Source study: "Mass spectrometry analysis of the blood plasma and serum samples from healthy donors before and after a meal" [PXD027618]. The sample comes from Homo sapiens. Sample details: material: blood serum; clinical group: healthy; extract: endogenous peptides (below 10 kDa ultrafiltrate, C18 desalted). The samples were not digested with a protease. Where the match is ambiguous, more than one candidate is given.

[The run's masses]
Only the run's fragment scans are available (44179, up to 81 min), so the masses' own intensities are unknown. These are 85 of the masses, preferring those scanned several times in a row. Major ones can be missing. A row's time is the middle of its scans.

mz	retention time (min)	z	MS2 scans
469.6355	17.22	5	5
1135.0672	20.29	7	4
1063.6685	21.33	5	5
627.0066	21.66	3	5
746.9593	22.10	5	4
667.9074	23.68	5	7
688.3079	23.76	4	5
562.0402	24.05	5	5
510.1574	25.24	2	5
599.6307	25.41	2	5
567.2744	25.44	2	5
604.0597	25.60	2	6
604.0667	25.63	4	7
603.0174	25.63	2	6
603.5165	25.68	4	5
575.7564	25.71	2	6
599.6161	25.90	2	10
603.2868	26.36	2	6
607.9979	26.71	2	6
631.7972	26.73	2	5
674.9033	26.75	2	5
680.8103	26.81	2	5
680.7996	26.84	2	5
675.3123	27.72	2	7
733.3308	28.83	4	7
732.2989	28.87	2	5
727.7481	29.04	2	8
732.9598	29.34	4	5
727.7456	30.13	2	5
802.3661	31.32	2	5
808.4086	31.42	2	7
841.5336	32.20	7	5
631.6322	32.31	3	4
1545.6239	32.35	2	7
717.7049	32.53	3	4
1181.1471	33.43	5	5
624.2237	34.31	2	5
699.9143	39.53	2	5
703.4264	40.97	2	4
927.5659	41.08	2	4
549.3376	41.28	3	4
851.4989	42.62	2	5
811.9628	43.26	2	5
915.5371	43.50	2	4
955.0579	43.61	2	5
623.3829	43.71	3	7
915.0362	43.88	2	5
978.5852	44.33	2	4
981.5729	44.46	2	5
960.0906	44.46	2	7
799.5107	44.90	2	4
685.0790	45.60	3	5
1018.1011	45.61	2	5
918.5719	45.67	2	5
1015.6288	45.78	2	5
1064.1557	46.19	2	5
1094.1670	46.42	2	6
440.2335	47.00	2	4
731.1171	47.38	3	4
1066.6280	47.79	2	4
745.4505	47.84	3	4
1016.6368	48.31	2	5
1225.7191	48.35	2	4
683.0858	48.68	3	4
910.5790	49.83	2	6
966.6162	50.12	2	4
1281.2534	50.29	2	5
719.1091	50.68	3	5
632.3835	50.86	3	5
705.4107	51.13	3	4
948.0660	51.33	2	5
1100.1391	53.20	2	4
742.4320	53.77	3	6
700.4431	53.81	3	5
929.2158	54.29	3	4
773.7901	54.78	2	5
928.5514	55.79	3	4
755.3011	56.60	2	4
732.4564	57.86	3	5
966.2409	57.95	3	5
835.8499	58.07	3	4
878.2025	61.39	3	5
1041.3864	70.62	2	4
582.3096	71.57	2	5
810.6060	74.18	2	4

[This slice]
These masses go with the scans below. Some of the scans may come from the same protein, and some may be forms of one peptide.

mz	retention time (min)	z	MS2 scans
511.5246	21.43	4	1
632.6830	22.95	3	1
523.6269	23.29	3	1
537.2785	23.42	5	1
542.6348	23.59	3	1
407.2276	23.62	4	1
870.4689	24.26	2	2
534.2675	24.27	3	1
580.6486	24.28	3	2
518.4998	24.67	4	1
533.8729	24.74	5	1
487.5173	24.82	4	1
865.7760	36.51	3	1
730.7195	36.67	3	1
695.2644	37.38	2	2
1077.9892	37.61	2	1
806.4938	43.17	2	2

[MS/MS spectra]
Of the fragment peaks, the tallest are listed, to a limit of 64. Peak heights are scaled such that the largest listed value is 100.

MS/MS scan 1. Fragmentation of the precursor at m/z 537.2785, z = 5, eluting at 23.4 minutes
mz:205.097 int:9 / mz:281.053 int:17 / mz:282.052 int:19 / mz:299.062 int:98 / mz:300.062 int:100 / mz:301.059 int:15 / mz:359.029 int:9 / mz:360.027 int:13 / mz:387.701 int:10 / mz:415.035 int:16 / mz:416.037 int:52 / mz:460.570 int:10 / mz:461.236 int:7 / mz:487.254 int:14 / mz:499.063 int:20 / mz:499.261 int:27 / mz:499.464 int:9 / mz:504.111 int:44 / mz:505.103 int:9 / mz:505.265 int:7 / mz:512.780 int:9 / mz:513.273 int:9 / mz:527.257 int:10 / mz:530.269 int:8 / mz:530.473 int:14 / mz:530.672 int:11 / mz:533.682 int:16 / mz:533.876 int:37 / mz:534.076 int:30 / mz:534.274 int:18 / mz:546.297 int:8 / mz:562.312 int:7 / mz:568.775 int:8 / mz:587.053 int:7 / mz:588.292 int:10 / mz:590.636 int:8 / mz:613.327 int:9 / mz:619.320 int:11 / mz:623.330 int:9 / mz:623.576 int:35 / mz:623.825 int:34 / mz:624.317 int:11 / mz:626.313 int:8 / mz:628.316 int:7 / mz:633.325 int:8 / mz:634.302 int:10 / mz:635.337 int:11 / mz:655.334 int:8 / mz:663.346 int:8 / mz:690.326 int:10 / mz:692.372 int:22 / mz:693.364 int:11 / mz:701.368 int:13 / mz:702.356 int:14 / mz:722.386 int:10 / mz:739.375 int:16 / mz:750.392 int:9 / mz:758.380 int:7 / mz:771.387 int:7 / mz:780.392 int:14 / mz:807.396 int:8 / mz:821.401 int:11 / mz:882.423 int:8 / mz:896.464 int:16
Peptide call: QGKTEKHESQKDYVKGFGGKFGVQ (probable)
Annotation: 692.372 = y7 | 896.464 = y9 | 512.780 = y10^2 | 562.312 = y11^2 | 701.368 = y13^2 | 702.356 = b19^3 | 635.337 = y12-17^2 | 655.334 = b6-17 | 568.775 = b10-17^2 | 690.326 = b12-17^2 | 821.401 = b14-17^2 | 533.682 = precursor-18^5 | 533.876 = precursor-17^5 | 534.076 = precursor-17^5 13C | 534.274 = precursor-17^5 13C2

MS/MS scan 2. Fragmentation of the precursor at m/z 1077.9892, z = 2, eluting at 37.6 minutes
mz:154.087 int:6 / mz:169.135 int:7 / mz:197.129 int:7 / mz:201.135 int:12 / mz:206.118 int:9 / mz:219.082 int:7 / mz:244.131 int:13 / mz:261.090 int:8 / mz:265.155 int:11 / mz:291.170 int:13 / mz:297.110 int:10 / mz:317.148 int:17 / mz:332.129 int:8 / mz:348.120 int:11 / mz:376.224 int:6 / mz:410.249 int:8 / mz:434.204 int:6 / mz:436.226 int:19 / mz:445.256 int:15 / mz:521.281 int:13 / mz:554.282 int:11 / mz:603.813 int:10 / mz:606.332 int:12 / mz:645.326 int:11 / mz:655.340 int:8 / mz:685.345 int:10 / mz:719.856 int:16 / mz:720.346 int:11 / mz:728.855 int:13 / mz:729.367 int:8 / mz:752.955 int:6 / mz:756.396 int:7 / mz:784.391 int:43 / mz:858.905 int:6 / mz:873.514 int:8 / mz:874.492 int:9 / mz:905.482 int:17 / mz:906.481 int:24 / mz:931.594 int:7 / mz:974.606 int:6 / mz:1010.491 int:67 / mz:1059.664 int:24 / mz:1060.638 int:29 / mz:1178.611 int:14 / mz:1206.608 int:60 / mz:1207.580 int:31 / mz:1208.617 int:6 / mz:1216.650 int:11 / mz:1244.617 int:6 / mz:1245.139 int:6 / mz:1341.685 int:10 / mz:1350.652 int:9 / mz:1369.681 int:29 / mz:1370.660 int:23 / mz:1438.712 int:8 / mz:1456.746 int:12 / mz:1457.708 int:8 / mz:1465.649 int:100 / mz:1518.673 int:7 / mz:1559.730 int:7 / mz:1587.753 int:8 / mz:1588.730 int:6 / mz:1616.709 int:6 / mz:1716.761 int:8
Peptide call: RGPVSGTEPEPVYSMEAADY (secure)
Annotation: 297.110 = y2 | 410.249 = b4 | 655.340 = b7 | 784.391 = b8 | 1010.491 = b10 | 554.282 = b11^2 | 1206.608 = b12 | 603.813 = b12^2 | 1369.681 = b13 | 685.345 = b13^2 | 728.855 = b14^2 | 1587.753 = b15 | 1716.761 = b16 | 858.905 = b16^2 | 1438.712 = b14-18 | 719.856 = b14-18^2 | 720.346 = b14-17^2 | 1178.611 = a12 | 1341.685 = a13 | 244.131 = VSG internal | 332.129 = MEA internal

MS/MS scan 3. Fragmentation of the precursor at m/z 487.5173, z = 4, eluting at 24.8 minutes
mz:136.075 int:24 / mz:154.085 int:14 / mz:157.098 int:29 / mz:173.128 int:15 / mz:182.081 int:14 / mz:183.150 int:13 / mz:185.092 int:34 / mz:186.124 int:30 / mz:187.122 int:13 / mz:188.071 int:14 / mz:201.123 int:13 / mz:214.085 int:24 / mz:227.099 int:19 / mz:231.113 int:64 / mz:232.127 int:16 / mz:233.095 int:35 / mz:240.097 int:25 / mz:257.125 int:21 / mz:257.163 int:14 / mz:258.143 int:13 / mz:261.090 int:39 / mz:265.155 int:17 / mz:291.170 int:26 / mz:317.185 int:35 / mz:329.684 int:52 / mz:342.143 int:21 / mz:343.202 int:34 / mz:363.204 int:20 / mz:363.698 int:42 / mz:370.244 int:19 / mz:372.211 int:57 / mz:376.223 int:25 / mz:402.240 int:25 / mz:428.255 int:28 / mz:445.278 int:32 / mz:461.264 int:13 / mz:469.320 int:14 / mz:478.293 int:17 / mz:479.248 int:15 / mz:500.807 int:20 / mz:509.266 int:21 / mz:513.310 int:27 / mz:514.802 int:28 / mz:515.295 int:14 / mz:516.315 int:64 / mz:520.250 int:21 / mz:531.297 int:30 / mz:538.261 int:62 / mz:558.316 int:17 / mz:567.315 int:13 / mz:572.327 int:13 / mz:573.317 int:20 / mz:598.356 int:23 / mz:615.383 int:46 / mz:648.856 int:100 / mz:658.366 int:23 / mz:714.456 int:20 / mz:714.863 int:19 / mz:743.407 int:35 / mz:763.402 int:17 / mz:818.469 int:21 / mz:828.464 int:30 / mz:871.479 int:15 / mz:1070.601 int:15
Peptide call: SPPAQGIPEAKVRHPLSY (probable)
Annotation: 182.081 = y1 | 479.248 = y4 | 258.143 = y6^3 | 871.479 = y7 | 1070.601 = y9 | 648.856 = y11^2 | 185.092 = b2 | 538.261 = b6 | 520.250 = b6-18 | 157.098 = a2 | 257.125 = AQG internal | 136.075 = imm Y

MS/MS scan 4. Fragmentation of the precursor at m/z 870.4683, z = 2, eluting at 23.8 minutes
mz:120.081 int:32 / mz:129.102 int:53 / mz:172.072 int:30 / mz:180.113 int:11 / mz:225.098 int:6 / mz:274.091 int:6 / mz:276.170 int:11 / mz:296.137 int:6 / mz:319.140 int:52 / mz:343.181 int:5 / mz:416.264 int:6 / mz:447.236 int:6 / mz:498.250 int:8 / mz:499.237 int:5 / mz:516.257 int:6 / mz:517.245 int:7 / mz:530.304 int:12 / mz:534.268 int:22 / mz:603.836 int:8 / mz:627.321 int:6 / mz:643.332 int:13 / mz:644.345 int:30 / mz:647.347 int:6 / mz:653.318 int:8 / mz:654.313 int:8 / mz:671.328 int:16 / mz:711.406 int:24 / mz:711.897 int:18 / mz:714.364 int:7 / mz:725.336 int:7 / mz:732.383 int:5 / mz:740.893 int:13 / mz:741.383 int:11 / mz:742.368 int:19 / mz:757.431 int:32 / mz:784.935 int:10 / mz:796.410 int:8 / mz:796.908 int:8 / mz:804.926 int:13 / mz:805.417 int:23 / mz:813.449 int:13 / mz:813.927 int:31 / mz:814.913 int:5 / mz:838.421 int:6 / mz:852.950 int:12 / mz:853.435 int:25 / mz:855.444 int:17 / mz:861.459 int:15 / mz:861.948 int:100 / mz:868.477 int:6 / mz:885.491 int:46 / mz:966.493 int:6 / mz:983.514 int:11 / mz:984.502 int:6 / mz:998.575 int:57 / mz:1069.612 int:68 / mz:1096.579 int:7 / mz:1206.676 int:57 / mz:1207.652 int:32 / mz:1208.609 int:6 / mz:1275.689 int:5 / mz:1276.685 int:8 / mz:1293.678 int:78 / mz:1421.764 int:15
Peptide call: NGFKSHALQLNNRQI (secure)
Annotation: 416.264 = y3 | 530.304 = y4 | 644.345 = y5 | 757.431 = y6 | 885.491 = y7 | 998.575 = y8 | 1069.612 = y9 | 1206.676 = y10 | 603.836 = y10^2 | 647.347 = y11^2 | 711.406 = y12^2 | 784.935 = y13^2 | 813.449 = y14^2 | 172.072 = b2 | 319.140 = b3 | 447.236 = b4 | 534.268 = b5 | 671.328 = b6 | 742.368 = b7 | 855.444 = b8 | 983.514 = b9 | 1096.579 = b10 | 740.893 = b13^2 | 804.926 = b14^2 | 627.321 = y5-17 | 1275.689 = y11-18 | 1276.685 = y11-17 | 516.257 = b5-18 | 517.245 = b5-17 | 653.318 = b6-18 | 725.336 = b7-17 | 838.421 = b8-17 | 966.493 = b9-17 | 732.383 = b13-17^2 | 796.410 = b14-17^2 | 643.332 = a6 | 714.364 = a7 | 861.459 = precursor-18^2 | 861.948 = precursor-17^2 | 225.098 = SH internal | 276.170 = FK internal | 296.137 = SHA internal | 120.081 = imm F | 796.908 = b14-17^2 13C

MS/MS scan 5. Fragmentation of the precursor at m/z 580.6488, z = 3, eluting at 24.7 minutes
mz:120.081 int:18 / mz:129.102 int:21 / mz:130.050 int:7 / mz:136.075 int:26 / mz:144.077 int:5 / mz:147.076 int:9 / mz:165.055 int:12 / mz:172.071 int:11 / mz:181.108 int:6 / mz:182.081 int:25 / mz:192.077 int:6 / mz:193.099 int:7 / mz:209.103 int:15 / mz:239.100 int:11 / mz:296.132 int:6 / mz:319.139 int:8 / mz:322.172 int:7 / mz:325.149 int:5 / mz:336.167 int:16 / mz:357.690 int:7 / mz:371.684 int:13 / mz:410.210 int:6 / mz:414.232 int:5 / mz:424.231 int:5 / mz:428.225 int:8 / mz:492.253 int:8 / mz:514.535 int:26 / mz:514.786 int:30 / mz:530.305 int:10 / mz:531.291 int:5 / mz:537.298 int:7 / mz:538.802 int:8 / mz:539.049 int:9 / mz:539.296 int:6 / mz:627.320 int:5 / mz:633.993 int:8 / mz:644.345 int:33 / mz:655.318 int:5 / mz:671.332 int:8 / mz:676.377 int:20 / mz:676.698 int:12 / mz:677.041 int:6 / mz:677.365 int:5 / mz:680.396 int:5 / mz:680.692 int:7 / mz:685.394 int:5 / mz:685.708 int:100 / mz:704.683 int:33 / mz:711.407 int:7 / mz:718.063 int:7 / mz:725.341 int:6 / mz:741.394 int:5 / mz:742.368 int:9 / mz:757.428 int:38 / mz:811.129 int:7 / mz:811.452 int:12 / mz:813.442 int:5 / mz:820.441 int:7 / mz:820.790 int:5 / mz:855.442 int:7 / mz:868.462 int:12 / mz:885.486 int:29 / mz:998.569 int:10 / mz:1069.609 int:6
The same neutral mass as scan 4, at another charge. The peaks in common include that scan's y4, y5, y6, y7, y8, y9, y12^2 and y14^2.
Peptide call: NGFKSHALQLNNRQI (secure)
Annotation: 530.305 = y4 | 644.345 = y5 | 757.428 = y6 | 885.486 = y7 | 998.569 = y8 | 1069.609 = y9 | 711.407 = y12^2 | 813.442 = y14^2 | 172.071 = b2 | 319.139 = b3 | 671.332 = b6 | 336.167 = b6^2 | 742.368 = b7 | 371.684 = b7^2 | 855.442 = b8 | 428.225 = b8^2 | 492.253 = b9^2 | 627.320 = y5-17 | 868.462 = y7-17 | 725.341 = b7-17 | 144.077 = a2 | 296.132 = SHA internal | 424.231 = KSHA internal | 120.081 = imm F

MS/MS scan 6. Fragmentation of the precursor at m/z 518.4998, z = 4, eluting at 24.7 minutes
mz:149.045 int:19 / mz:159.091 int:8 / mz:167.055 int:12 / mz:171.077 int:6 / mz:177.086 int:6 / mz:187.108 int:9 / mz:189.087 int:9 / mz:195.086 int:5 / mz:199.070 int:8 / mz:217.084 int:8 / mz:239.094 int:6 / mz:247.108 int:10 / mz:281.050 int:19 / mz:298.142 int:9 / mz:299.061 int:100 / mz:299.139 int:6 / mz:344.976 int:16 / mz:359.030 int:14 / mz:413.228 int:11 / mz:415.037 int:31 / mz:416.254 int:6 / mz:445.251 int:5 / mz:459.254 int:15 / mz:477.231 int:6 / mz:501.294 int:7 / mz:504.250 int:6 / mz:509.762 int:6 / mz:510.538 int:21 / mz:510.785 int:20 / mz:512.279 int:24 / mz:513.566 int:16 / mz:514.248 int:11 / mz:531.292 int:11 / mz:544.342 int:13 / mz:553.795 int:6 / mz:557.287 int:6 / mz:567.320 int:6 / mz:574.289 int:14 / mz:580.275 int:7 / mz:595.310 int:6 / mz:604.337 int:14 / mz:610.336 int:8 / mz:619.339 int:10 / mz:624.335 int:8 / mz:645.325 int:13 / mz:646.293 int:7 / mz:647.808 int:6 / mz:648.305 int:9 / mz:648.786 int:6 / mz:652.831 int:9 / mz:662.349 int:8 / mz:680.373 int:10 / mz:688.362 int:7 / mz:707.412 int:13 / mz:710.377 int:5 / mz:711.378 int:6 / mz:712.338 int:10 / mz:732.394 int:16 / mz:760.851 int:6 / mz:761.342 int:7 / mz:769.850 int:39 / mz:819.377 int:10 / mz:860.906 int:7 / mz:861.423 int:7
Peptide call: KDRMDKNASTFEDVTQVS (probable)
Annotation: 648.305 = y17^3 | 646.293 = b5 | 574.289 = b10^2 | 647.808 = b11^2 | 712.338 = b12^2 | 769.850 = b13^2 | 513.566 = b13^3 | 819.377 = b14^2 | 580.275 = b15^3 | 187.108 = y2-18 | 760.851 = b13-18^2 | 761.342 = b13-17^2 | 860.906 = b15-18^2 | 514.248 = precursor-17^4

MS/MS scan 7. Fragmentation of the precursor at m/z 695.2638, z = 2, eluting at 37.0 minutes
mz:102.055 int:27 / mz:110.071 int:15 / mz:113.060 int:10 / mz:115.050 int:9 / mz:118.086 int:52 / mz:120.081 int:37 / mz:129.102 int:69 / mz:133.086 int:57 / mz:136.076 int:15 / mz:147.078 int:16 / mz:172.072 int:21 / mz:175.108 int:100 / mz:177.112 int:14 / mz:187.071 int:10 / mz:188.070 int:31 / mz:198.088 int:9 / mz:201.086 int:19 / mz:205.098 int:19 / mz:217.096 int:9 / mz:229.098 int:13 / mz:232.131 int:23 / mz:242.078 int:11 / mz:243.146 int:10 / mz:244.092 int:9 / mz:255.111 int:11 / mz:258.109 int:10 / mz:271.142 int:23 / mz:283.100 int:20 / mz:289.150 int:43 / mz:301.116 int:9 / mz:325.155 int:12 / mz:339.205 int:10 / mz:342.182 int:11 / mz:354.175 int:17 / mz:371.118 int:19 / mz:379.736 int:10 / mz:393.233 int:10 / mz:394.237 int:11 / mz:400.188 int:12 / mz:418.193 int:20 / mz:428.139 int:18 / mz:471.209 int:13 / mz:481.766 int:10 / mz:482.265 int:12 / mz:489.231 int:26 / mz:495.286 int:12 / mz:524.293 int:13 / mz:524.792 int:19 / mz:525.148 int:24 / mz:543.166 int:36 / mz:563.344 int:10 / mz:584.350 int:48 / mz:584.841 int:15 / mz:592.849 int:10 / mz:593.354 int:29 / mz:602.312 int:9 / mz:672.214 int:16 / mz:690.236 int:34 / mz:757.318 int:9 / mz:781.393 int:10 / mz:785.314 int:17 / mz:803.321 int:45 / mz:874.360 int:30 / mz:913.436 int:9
Peptide call: unknown

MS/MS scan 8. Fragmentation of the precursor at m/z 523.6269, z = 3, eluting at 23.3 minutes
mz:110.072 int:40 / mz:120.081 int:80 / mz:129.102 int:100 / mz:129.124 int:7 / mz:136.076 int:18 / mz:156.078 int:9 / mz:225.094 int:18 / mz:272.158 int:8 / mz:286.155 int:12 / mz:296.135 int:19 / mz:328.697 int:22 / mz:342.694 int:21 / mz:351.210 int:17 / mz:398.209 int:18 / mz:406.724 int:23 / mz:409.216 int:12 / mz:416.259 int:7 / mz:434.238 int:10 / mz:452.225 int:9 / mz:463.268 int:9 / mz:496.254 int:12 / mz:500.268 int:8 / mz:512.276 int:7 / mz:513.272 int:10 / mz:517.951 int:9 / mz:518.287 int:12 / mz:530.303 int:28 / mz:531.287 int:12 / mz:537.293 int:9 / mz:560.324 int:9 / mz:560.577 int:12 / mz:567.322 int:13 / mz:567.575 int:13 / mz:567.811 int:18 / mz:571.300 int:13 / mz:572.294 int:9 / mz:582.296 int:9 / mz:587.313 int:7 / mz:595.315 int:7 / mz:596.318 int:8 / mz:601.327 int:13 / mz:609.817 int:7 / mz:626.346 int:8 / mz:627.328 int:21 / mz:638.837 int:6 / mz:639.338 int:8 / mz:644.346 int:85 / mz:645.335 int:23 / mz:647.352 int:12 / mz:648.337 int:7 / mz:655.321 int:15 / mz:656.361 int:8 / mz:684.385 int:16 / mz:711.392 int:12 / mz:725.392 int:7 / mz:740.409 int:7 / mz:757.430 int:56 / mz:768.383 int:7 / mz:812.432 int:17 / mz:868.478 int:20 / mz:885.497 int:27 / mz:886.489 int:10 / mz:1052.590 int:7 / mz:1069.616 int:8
Against scan 4, the neutral mass is about 171.06 Da lighter. Recurring here: scan 4's y3, y4, y5, y6, y7, y9, y11^2 and y12^2. Shifted by that mass: scan 4's b6 to 500.268 (b4 here), b7 to 571.300 (b5 here), b8 to 684.385 (b6 here), b9 to 812.432 (b7 here).
Peptide call: FKSHALQLNNRQI (secure)
Annotation: 416.259 = y3 | 530.303 = y4 | 644.346 = y5 | 757.430 = y6 | 885.497 = y7 | 1069.616 = y9 | 647.352 = y11^2 | 711.392 = y12^2 | 500.268 = b4 | 571.300 = b5 | 286.155 = b5^2 | 684.385 = b6 | 342.694 = b6^2 | 812.432 = b7 | 406.724 = b7^2 | 463.268 = b8^2 | 513.272 = y4-17 | 627.328 = y5-17 | 740.409 = y6-17 | 868.478 = y7-17 | 1052.590 = y9-17 | 595.315 = y10-17^2 | 638.837 = y11-17^2 | 398.209 = b7-17^2 | 517.951 = precursor-17^3 | 296.135 = SHA internal | 409.216 = SHAL internal | 110.072 = imm H | 120.081 = imm F | 518.287 = precursor-17^3 13C | 639.338 = y11-17^2 13C

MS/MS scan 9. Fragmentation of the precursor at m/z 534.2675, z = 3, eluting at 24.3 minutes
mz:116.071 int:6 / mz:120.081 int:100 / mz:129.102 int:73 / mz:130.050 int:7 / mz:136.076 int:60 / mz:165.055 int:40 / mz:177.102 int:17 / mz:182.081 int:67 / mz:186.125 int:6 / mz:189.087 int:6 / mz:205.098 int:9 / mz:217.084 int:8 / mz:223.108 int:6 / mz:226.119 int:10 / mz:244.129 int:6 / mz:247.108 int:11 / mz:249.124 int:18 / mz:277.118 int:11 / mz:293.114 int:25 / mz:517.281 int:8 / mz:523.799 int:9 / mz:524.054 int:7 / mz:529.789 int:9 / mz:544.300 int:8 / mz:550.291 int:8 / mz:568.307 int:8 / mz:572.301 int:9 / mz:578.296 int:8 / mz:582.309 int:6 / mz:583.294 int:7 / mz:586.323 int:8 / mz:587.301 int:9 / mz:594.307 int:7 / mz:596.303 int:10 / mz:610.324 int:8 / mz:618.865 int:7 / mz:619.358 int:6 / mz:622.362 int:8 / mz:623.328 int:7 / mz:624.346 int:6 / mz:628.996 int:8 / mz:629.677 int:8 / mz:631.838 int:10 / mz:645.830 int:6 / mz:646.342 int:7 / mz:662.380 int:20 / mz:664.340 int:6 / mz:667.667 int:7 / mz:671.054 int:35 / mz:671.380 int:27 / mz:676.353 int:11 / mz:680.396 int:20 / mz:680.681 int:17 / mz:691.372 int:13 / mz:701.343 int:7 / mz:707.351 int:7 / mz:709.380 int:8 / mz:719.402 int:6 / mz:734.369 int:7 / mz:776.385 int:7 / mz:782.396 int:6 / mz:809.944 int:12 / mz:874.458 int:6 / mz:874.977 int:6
Peptide call: DKDKVDKSAVGFEY (probable)
Annotation: 182.081 = y1 | 244.129 = b2 | 586.323 = b5 | 701.343 = b6 | 572.301 = b11^2 | 645.830 = b12^2 | 293.114 = y2-18 | 734.369 = y13-18^2 | 226.119 = b2-18 | 568.307 = b5-18 | 120.081 = imm F | 136.076 = imm Y

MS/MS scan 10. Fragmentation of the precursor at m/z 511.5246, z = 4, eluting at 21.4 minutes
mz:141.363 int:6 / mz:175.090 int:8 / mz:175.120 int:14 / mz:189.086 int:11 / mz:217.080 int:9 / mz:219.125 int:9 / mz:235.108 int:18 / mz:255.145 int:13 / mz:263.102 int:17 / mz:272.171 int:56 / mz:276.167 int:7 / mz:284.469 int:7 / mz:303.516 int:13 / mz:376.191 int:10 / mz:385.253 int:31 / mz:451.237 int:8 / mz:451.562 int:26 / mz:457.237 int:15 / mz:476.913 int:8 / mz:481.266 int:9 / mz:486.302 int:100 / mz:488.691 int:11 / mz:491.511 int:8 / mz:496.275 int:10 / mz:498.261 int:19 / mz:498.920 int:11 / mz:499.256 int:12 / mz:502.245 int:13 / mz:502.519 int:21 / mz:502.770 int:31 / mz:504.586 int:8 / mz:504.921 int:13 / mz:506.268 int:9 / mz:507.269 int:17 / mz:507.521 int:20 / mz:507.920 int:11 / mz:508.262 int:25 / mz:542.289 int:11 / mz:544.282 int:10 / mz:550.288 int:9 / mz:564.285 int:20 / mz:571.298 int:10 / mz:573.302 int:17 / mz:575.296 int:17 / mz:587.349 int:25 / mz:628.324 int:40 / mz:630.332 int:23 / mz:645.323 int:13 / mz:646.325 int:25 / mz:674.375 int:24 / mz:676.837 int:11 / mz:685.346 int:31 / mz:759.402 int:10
Peptide call: SESVRRPWEKNSTTLPR (secure)
Annotation: 175.120 = y1 | 272.171 = y2 | 385.253 = y3 | 486.302 = y4 | 587.349 = y5 | 674.375 = y6 | 217.080 = b2 | 564.285 = b9^2 | 628.324 = b10^2 | 685.346 = b11^2 | 457.237 = b11^3 | 255.145 = y2-17 | 676.837 = b11-17^2 | 189.086 = a2 | 507.269 = precursor-17^4 | 507.521 = precursor-17^4 13C

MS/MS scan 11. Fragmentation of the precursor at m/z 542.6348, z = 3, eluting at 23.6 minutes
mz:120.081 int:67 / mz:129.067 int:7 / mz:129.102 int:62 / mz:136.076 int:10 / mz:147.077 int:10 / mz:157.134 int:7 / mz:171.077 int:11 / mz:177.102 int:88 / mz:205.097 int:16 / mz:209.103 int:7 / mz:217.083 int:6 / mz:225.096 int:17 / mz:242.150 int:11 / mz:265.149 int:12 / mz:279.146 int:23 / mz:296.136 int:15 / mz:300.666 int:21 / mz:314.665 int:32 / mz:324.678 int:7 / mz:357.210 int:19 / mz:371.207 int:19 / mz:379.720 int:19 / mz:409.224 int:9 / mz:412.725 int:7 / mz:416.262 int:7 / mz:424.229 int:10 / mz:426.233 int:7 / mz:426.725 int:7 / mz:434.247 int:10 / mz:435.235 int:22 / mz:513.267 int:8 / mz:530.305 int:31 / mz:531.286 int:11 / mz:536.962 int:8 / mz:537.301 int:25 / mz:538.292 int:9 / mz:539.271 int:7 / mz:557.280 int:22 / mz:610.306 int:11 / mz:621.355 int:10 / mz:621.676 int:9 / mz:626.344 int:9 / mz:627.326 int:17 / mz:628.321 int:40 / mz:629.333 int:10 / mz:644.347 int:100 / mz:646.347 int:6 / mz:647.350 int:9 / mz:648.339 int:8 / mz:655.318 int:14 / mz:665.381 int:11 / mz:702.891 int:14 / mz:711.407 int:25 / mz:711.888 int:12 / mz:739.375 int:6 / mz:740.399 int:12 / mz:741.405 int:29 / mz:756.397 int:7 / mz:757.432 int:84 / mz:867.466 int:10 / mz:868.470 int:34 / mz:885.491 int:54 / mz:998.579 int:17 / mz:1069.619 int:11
Relative to scan 8, the neutral mass is about 57.02 Da heavier. Recurring here: scan 8's y3, y4, y5, y6, y7, y9, y11^2 and y12^2. Shifted by that mass, divided by the ion's charge: scan 8's b4 to 557.280 (b5 here), b5 to 628.321 (b6 here), b5^2 to 314.665 (b6^2 here), b6 to 741.405 (b7 here), b6^2 to 371.207 (b7^2 here).
Peptide call: GFKSHALQLNNRQI (secure)
Annotation: 416.262 = y3 | 530.305 = y4 | 644.347 = y5 | 757.432 = y6 | 885.491 = y7 | 998.579 = y8 | 1069.619 = y9 | 647.350 = y11^2 | 711.407 = y12^2 | 205.097 = b2 | 557.280 = b5 | 279.146 = b5^2 | 628.321 = b6 | 314.665 = b6^2 | 741.405 = b7 | 371.207 = b7^2 | 435.235 = b8^2 | 242.150 = y2-18 | 627.326 = y5-17 | 740.399 = y6-17 | 868.470 = y7-17 | 702.891 = y12-17^2 | 539.271 = b5-18 | 610.306 = b6-18 | 426.233 = b8-18^2 | 426.725 = b8-17^2 | 177.102 = a2 | 536.962 = precursor-17^3 | 209.103 = HA internal | 296.136 = SHA internal | 424.229 = KSHA internal | 120.081 = imm F

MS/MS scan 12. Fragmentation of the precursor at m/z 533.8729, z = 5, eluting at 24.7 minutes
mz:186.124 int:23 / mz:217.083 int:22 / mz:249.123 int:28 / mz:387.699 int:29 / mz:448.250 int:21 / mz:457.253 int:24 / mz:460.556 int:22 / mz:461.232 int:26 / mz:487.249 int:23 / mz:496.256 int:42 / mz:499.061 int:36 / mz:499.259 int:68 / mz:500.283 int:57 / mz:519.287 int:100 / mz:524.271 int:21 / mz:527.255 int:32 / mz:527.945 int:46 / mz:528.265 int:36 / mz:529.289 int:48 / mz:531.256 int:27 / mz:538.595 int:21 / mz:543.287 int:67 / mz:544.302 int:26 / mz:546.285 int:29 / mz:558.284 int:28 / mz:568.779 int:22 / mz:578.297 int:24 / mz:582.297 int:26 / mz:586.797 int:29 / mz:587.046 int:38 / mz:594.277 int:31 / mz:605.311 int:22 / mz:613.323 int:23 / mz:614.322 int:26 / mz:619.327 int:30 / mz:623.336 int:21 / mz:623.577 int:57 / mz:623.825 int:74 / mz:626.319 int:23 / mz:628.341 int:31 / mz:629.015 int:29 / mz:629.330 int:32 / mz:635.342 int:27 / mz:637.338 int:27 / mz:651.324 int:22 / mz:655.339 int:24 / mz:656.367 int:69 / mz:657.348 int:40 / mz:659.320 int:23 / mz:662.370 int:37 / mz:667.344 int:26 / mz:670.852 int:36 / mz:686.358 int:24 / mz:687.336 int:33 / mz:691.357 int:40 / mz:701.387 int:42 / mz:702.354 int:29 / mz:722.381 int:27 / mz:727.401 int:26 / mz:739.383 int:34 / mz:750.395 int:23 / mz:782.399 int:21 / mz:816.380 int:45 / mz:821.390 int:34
Peptide call: [Gln->pyro-Glu]-QGKTEKHESQKDYVKGFGGKFGVQ (probable)
Annotation: 635.342 = y6 | 582.297 = y16^3 | 527.255 = b5 | 655.339 = b6 | 461.232 = b8^2 | 568.779 = b10^2 | 460.556 = b12^3 | 821.390 = b14^2 | 739.383 = b20^3 | 637.338 = b6-18 | 387.699 = b7-18^2

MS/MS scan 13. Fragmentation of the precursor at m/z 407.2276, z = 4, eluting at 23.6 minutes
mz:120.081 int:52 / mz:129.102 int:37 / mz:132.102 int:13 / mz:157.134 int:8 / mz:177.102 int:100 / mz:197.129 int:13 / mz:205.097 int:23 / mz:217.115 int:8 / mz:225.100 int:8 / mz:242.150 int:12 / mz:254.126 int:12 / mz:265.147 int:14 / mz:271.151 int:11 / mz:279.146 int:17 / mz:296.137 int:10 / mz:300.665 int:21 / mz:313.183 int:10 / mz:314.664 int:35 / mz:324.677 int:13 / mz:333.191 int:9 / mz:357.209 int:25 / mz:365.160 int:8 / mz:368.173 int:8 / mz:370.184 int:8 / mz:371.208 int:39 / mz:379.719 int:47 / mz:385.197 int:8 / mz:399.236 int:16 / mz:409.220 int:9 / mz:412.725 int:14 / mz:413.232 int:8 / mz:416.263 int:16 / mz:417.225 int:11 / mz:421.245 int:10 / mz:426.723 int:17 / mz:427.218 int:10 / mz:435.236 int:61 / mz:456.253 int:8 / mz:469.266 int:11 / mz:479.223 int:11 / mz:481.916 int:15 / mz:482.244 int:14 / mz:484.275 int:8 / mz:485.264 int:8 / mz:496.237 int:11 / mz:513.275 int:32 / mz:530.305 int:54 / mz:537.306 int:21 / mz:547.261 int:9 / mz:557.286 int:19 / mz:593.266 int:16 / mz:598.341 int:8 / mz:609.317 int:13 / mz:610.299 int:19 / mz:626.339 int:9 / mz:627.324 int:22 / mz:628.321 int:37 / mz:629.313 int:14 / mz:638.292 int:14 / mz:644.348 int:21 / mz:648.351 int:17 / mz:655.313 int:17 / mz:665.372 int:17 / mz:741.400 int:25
The same neutral mass as scan 11, in a different charge state and at about the same time. The peaks in common include that scan's b6, b6^2, b7, b7^2, b8^2, y3, y4 and y5.
Peptide call: GFKSHALQLNNRQI (secure)
Annotation: 132.102 = y1 | 416.263 = y3 | 530.305 = y4 | 644.348 = y5 | 205.097 = b2 | 333.191 = b3 | 557.286 = b5 | 279.146 = b5^2 | 628.321 = b6 | 314.664 = b6^2 | 741.400 = b7 | 371.208 = b7^2 | 435.236 = b8^2 | 456.253 = b12^3 | 242.150 = y2-18 | 399.236 = y3-17 | 513.275 = y4-17 | 627.324 = y5-17 | 610.299 = b6-18 | 426.723 = b8-17^2 | 177.102 = a2 | 225.100 = SH internal | 271.151 = NR internal | 296.137 = SHA internal | 385.197 = NNR internal | 409.220 = SHAL internal | 120.081 = imm F

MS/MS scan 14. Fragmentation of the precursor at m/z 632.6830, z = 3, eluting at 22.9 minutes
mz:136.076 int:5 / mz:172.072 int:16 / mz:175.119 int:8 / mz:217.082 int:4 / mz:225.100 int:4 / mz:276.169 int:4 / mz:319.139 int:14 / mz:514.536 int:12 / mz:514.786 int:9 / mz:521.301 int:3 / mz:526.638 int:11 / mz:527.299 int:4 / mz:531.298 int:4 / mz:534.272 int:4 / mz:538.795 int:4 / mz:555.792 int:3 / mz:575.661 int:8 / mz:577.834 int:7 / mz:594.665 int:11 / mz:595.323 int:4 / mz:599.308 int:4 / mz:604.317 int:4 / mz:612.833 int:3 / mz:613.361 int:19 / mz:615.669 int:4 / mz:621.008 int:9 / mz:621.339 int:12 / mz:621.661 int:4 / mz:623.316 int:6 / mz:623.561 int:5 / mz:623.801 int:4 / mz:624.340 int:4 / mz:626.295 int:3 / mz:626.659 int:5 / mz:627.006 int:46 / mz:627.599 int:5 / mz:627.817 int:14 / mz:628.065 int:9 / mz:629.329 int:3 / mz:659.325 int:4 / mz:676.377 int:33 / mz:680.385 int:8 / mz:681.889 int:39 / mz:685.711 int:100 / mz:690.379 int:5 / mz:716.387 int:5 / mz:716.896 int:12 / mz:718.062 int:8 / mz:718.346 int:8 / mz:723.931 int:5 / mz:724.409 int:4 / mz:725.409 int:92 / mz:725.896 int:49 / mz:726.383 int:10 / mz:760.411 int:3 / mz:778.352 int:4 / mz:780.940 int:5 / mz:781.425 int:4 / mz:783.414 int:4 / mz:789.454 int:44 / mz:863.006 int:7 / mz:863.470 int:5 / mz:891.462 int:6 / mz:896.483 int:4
Compared with scan 5, this peptide measures about 156.10 Da heavier. Recurring here: that scan's b2 and b3. Moved by the same mass, divided by the ion's charge: that scan's y12^2 to 789.454 (y13^2 here).
Peptide call: NGFKSHALQLNNRQIR (secure)
Annotation: 175.119 = y1 | 521.301 = y8^2 | 577.834 = y9^2 | 613.361 = y10^2 | 681.889 = y11^2 | 725.409 = y12^2 | 789.454 = y13^2 | 526.638 = y13^3 | 575.661 = y14^3 | 594.665 = y15^3 | 172.072 = b2 | 319.139 = b3 | 534.272 = b5 | 783.414 = y6-17 | 716.896 = y12-17^2 | 780.940 = y13-17^2 | 627.006 = precursor-17^3 | 225.100 = SH internal | 276.169 = FK internal

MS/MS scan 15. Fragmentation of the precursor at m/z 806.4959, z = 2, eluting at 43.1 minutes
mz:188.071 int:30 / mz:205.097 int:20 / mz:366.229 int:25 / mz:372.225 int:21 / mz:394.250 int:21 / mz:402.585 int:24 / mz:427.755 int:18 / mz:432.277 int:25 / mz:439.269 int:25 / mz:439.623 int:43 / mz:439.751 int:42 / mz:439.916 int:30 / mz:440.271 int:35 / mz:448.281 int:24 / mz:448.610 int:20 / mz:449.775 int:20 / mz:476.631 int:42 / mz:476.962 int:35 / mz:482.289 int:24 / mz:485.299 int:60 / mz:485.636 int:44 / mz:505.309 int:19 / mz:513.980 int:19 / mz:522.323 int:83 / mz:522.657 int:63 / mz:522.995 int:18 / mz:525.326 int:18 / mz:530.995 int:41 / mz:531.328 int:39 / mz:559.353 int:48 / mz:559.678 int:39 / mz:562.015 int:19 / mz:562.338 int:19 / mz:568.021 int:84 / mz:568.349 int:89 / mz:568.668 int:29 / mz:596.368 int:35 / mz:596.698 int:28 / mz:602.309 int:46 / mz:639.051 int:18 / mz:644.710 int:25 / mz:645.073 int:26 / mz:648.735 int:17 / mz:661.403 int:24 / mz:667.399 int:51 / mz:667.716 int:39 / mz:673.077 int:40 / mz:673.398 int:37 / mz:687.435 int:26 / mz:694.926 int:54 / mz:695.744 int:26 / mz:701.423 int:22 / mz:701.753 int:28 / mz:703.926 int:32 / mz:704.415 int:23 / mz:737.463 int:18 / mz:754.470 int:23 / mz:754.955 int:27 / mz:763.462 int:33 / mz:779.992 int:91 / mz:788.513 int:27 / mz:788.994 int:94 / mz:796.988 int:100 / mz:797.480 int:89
Peptide call: none found

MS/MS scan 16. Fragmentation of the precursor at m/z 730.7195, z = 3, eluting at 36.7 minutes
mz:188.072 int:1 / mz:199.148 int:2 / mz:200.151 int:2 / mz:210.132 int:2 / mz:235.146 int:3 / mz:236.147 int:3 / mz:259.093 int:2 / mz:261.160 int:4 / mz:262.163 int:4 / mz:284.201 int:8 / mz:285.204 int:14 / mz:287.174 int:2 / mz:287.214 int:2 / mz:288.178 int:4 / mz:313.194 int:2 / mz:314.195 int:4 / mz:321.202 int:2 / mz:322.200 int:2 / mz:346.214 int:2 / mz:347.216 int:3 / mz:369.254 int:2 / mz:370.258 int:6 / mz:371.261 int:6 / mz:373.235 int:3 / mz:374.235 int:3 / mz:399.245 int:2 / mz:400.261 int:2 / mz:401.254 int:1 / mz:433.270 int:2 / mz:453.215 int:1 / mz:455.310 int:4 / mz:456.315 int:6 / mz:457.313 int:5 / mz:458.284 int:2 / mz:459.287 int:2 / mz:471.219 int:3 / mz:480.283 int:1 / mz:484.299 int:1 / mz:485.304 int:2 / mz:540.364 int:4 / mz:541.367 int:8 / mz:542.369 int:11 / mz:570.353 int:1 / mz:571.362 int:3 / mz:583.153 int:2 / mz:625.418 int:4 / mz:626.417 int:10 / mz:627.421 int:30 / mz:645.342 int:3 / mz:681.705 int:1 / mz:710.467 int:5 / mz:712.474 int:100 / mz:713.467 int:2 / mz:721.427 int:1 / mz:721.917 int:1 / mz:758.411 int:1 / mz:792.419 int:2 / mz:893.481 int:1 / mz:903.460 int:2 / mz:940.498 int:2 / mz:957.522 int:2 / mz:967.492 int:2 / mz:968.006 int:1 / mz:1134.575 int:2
Peptide call: AGKKSLEDQVEMLRTVKEE (probable)
Annotation: 1134.575 = y9 | 967.492 = y16^2 | 893.481 = b16^2 | 957.522 = b17^2 | 259.093 = y2-18

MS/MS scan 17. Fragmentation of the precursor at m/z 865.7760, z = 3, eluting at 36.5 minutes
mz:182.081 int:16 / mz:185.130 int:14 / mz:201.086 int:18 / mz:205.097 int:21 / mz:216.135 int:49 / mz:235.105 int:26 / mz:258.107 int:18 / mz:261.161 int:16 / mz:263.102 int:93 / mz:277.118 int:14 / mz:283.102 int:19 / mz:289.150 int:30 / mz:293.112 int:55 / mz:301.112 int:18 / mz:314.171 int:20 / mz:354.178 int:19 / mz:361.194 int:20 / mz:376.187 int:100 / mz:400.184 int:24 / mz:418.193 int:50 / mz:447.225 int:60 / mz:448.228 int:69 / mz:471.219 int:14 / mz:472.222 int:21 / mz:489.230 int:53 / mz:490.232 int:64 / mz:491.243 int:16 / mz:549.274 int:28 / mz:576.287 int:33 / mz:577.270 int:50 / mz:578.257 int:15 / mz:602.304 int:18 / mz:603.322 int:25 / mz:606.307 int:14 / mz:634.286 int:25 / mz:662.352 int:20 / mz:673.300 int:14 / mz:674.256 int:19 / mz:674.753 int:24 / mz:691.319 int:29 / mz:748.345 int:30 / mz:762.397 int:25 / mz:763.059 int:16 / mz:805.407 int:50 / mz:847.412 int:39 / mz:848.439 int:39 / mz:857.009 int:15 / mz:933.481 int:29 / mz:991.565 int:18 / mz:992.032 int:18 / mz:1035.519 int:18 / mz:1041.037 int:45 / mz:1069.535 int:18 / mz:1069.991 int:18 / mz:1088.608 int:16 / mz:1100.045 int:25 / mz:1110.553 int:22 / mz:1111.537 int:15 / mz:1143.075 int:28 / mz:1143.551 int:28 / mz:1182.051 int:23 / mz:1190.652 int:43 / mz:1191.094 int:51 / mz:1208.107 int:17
Peptide call: SKGFGGKYGIDKDKVDKSAVGFEY (probable)
Annotation: 182.081 = y1 | 216.135 = b2 | 662.352 = b7 | 1110.553 = b11 | 848.439 = b16^2 | 1041.037 = b20^2 | 293.112 = y2-18

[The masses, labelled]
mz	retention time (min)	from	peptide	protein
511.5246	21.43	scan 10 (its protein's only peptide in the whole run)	SESVRRPWEKNSTTLPR	VASP (rests on one peptide)
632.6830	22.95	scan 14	NGFKSHALQLNNRQIR	C4A (or a close relative)
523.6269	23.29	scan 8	FKSHALQLNNRQI	C4A (or a close relative)
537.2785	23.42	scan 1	QGKTEKHESQKDYVKGFGGKFGVQ	CTTN
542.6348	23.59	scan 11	GFKSHALQLNNRQI	C4A (or a close relative)
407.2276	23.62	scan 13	GFKSHALQLNNRQI	C4A (or a close relative)
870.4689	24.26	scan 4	NGFKSHALQLNNRQI	C4A (or a close relative)
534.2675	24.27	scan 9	DKDKVDKSAVGFEY	CTTN
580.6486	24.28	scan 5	NGFKSHALQLNNRQI	C4A (or a close relative)
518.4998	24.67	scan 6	KDRMDKNASTFEDVTQVS	CTTN
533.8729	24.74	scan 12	[Gln->pyro-Glu]-QGKTEKHESQKDYVKGFGGKFGVQ	CTTN
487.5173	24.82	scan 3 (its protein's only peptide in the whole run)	SPPAQGIPEAKVRHPLSY	VSIR (rests on one peptide)
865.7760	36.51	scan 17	SKGFGGKYGIDKDKVDKSAVGFEY	CTTN
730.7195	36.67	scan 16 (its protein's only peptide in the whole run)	AGKKSLEDQVEMLRTVKEE	PRKCSH (rests on one peptide)
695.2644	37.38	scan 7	unlabelled	-
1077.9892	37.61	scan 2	RGPVSGTEPEPVYSMEAADY	CTTN
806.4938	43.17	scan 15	unlabelled	-

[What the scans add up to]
- Scans 1, 2, 6, 9, 12 and 17: 5 peptides of Src substrate cortactin (CTTN, Q14247). These scans cover residues 192-239, 314-331 and 434-453 of its 550 residues.
- Scans 4, 5, 8, 11, 13 and 14: 4 peptides of Complement C4-A (C4A, P0C0L4). These scans cover residues 1337-1352 of its 1744 residues. Each could also come from a close relative.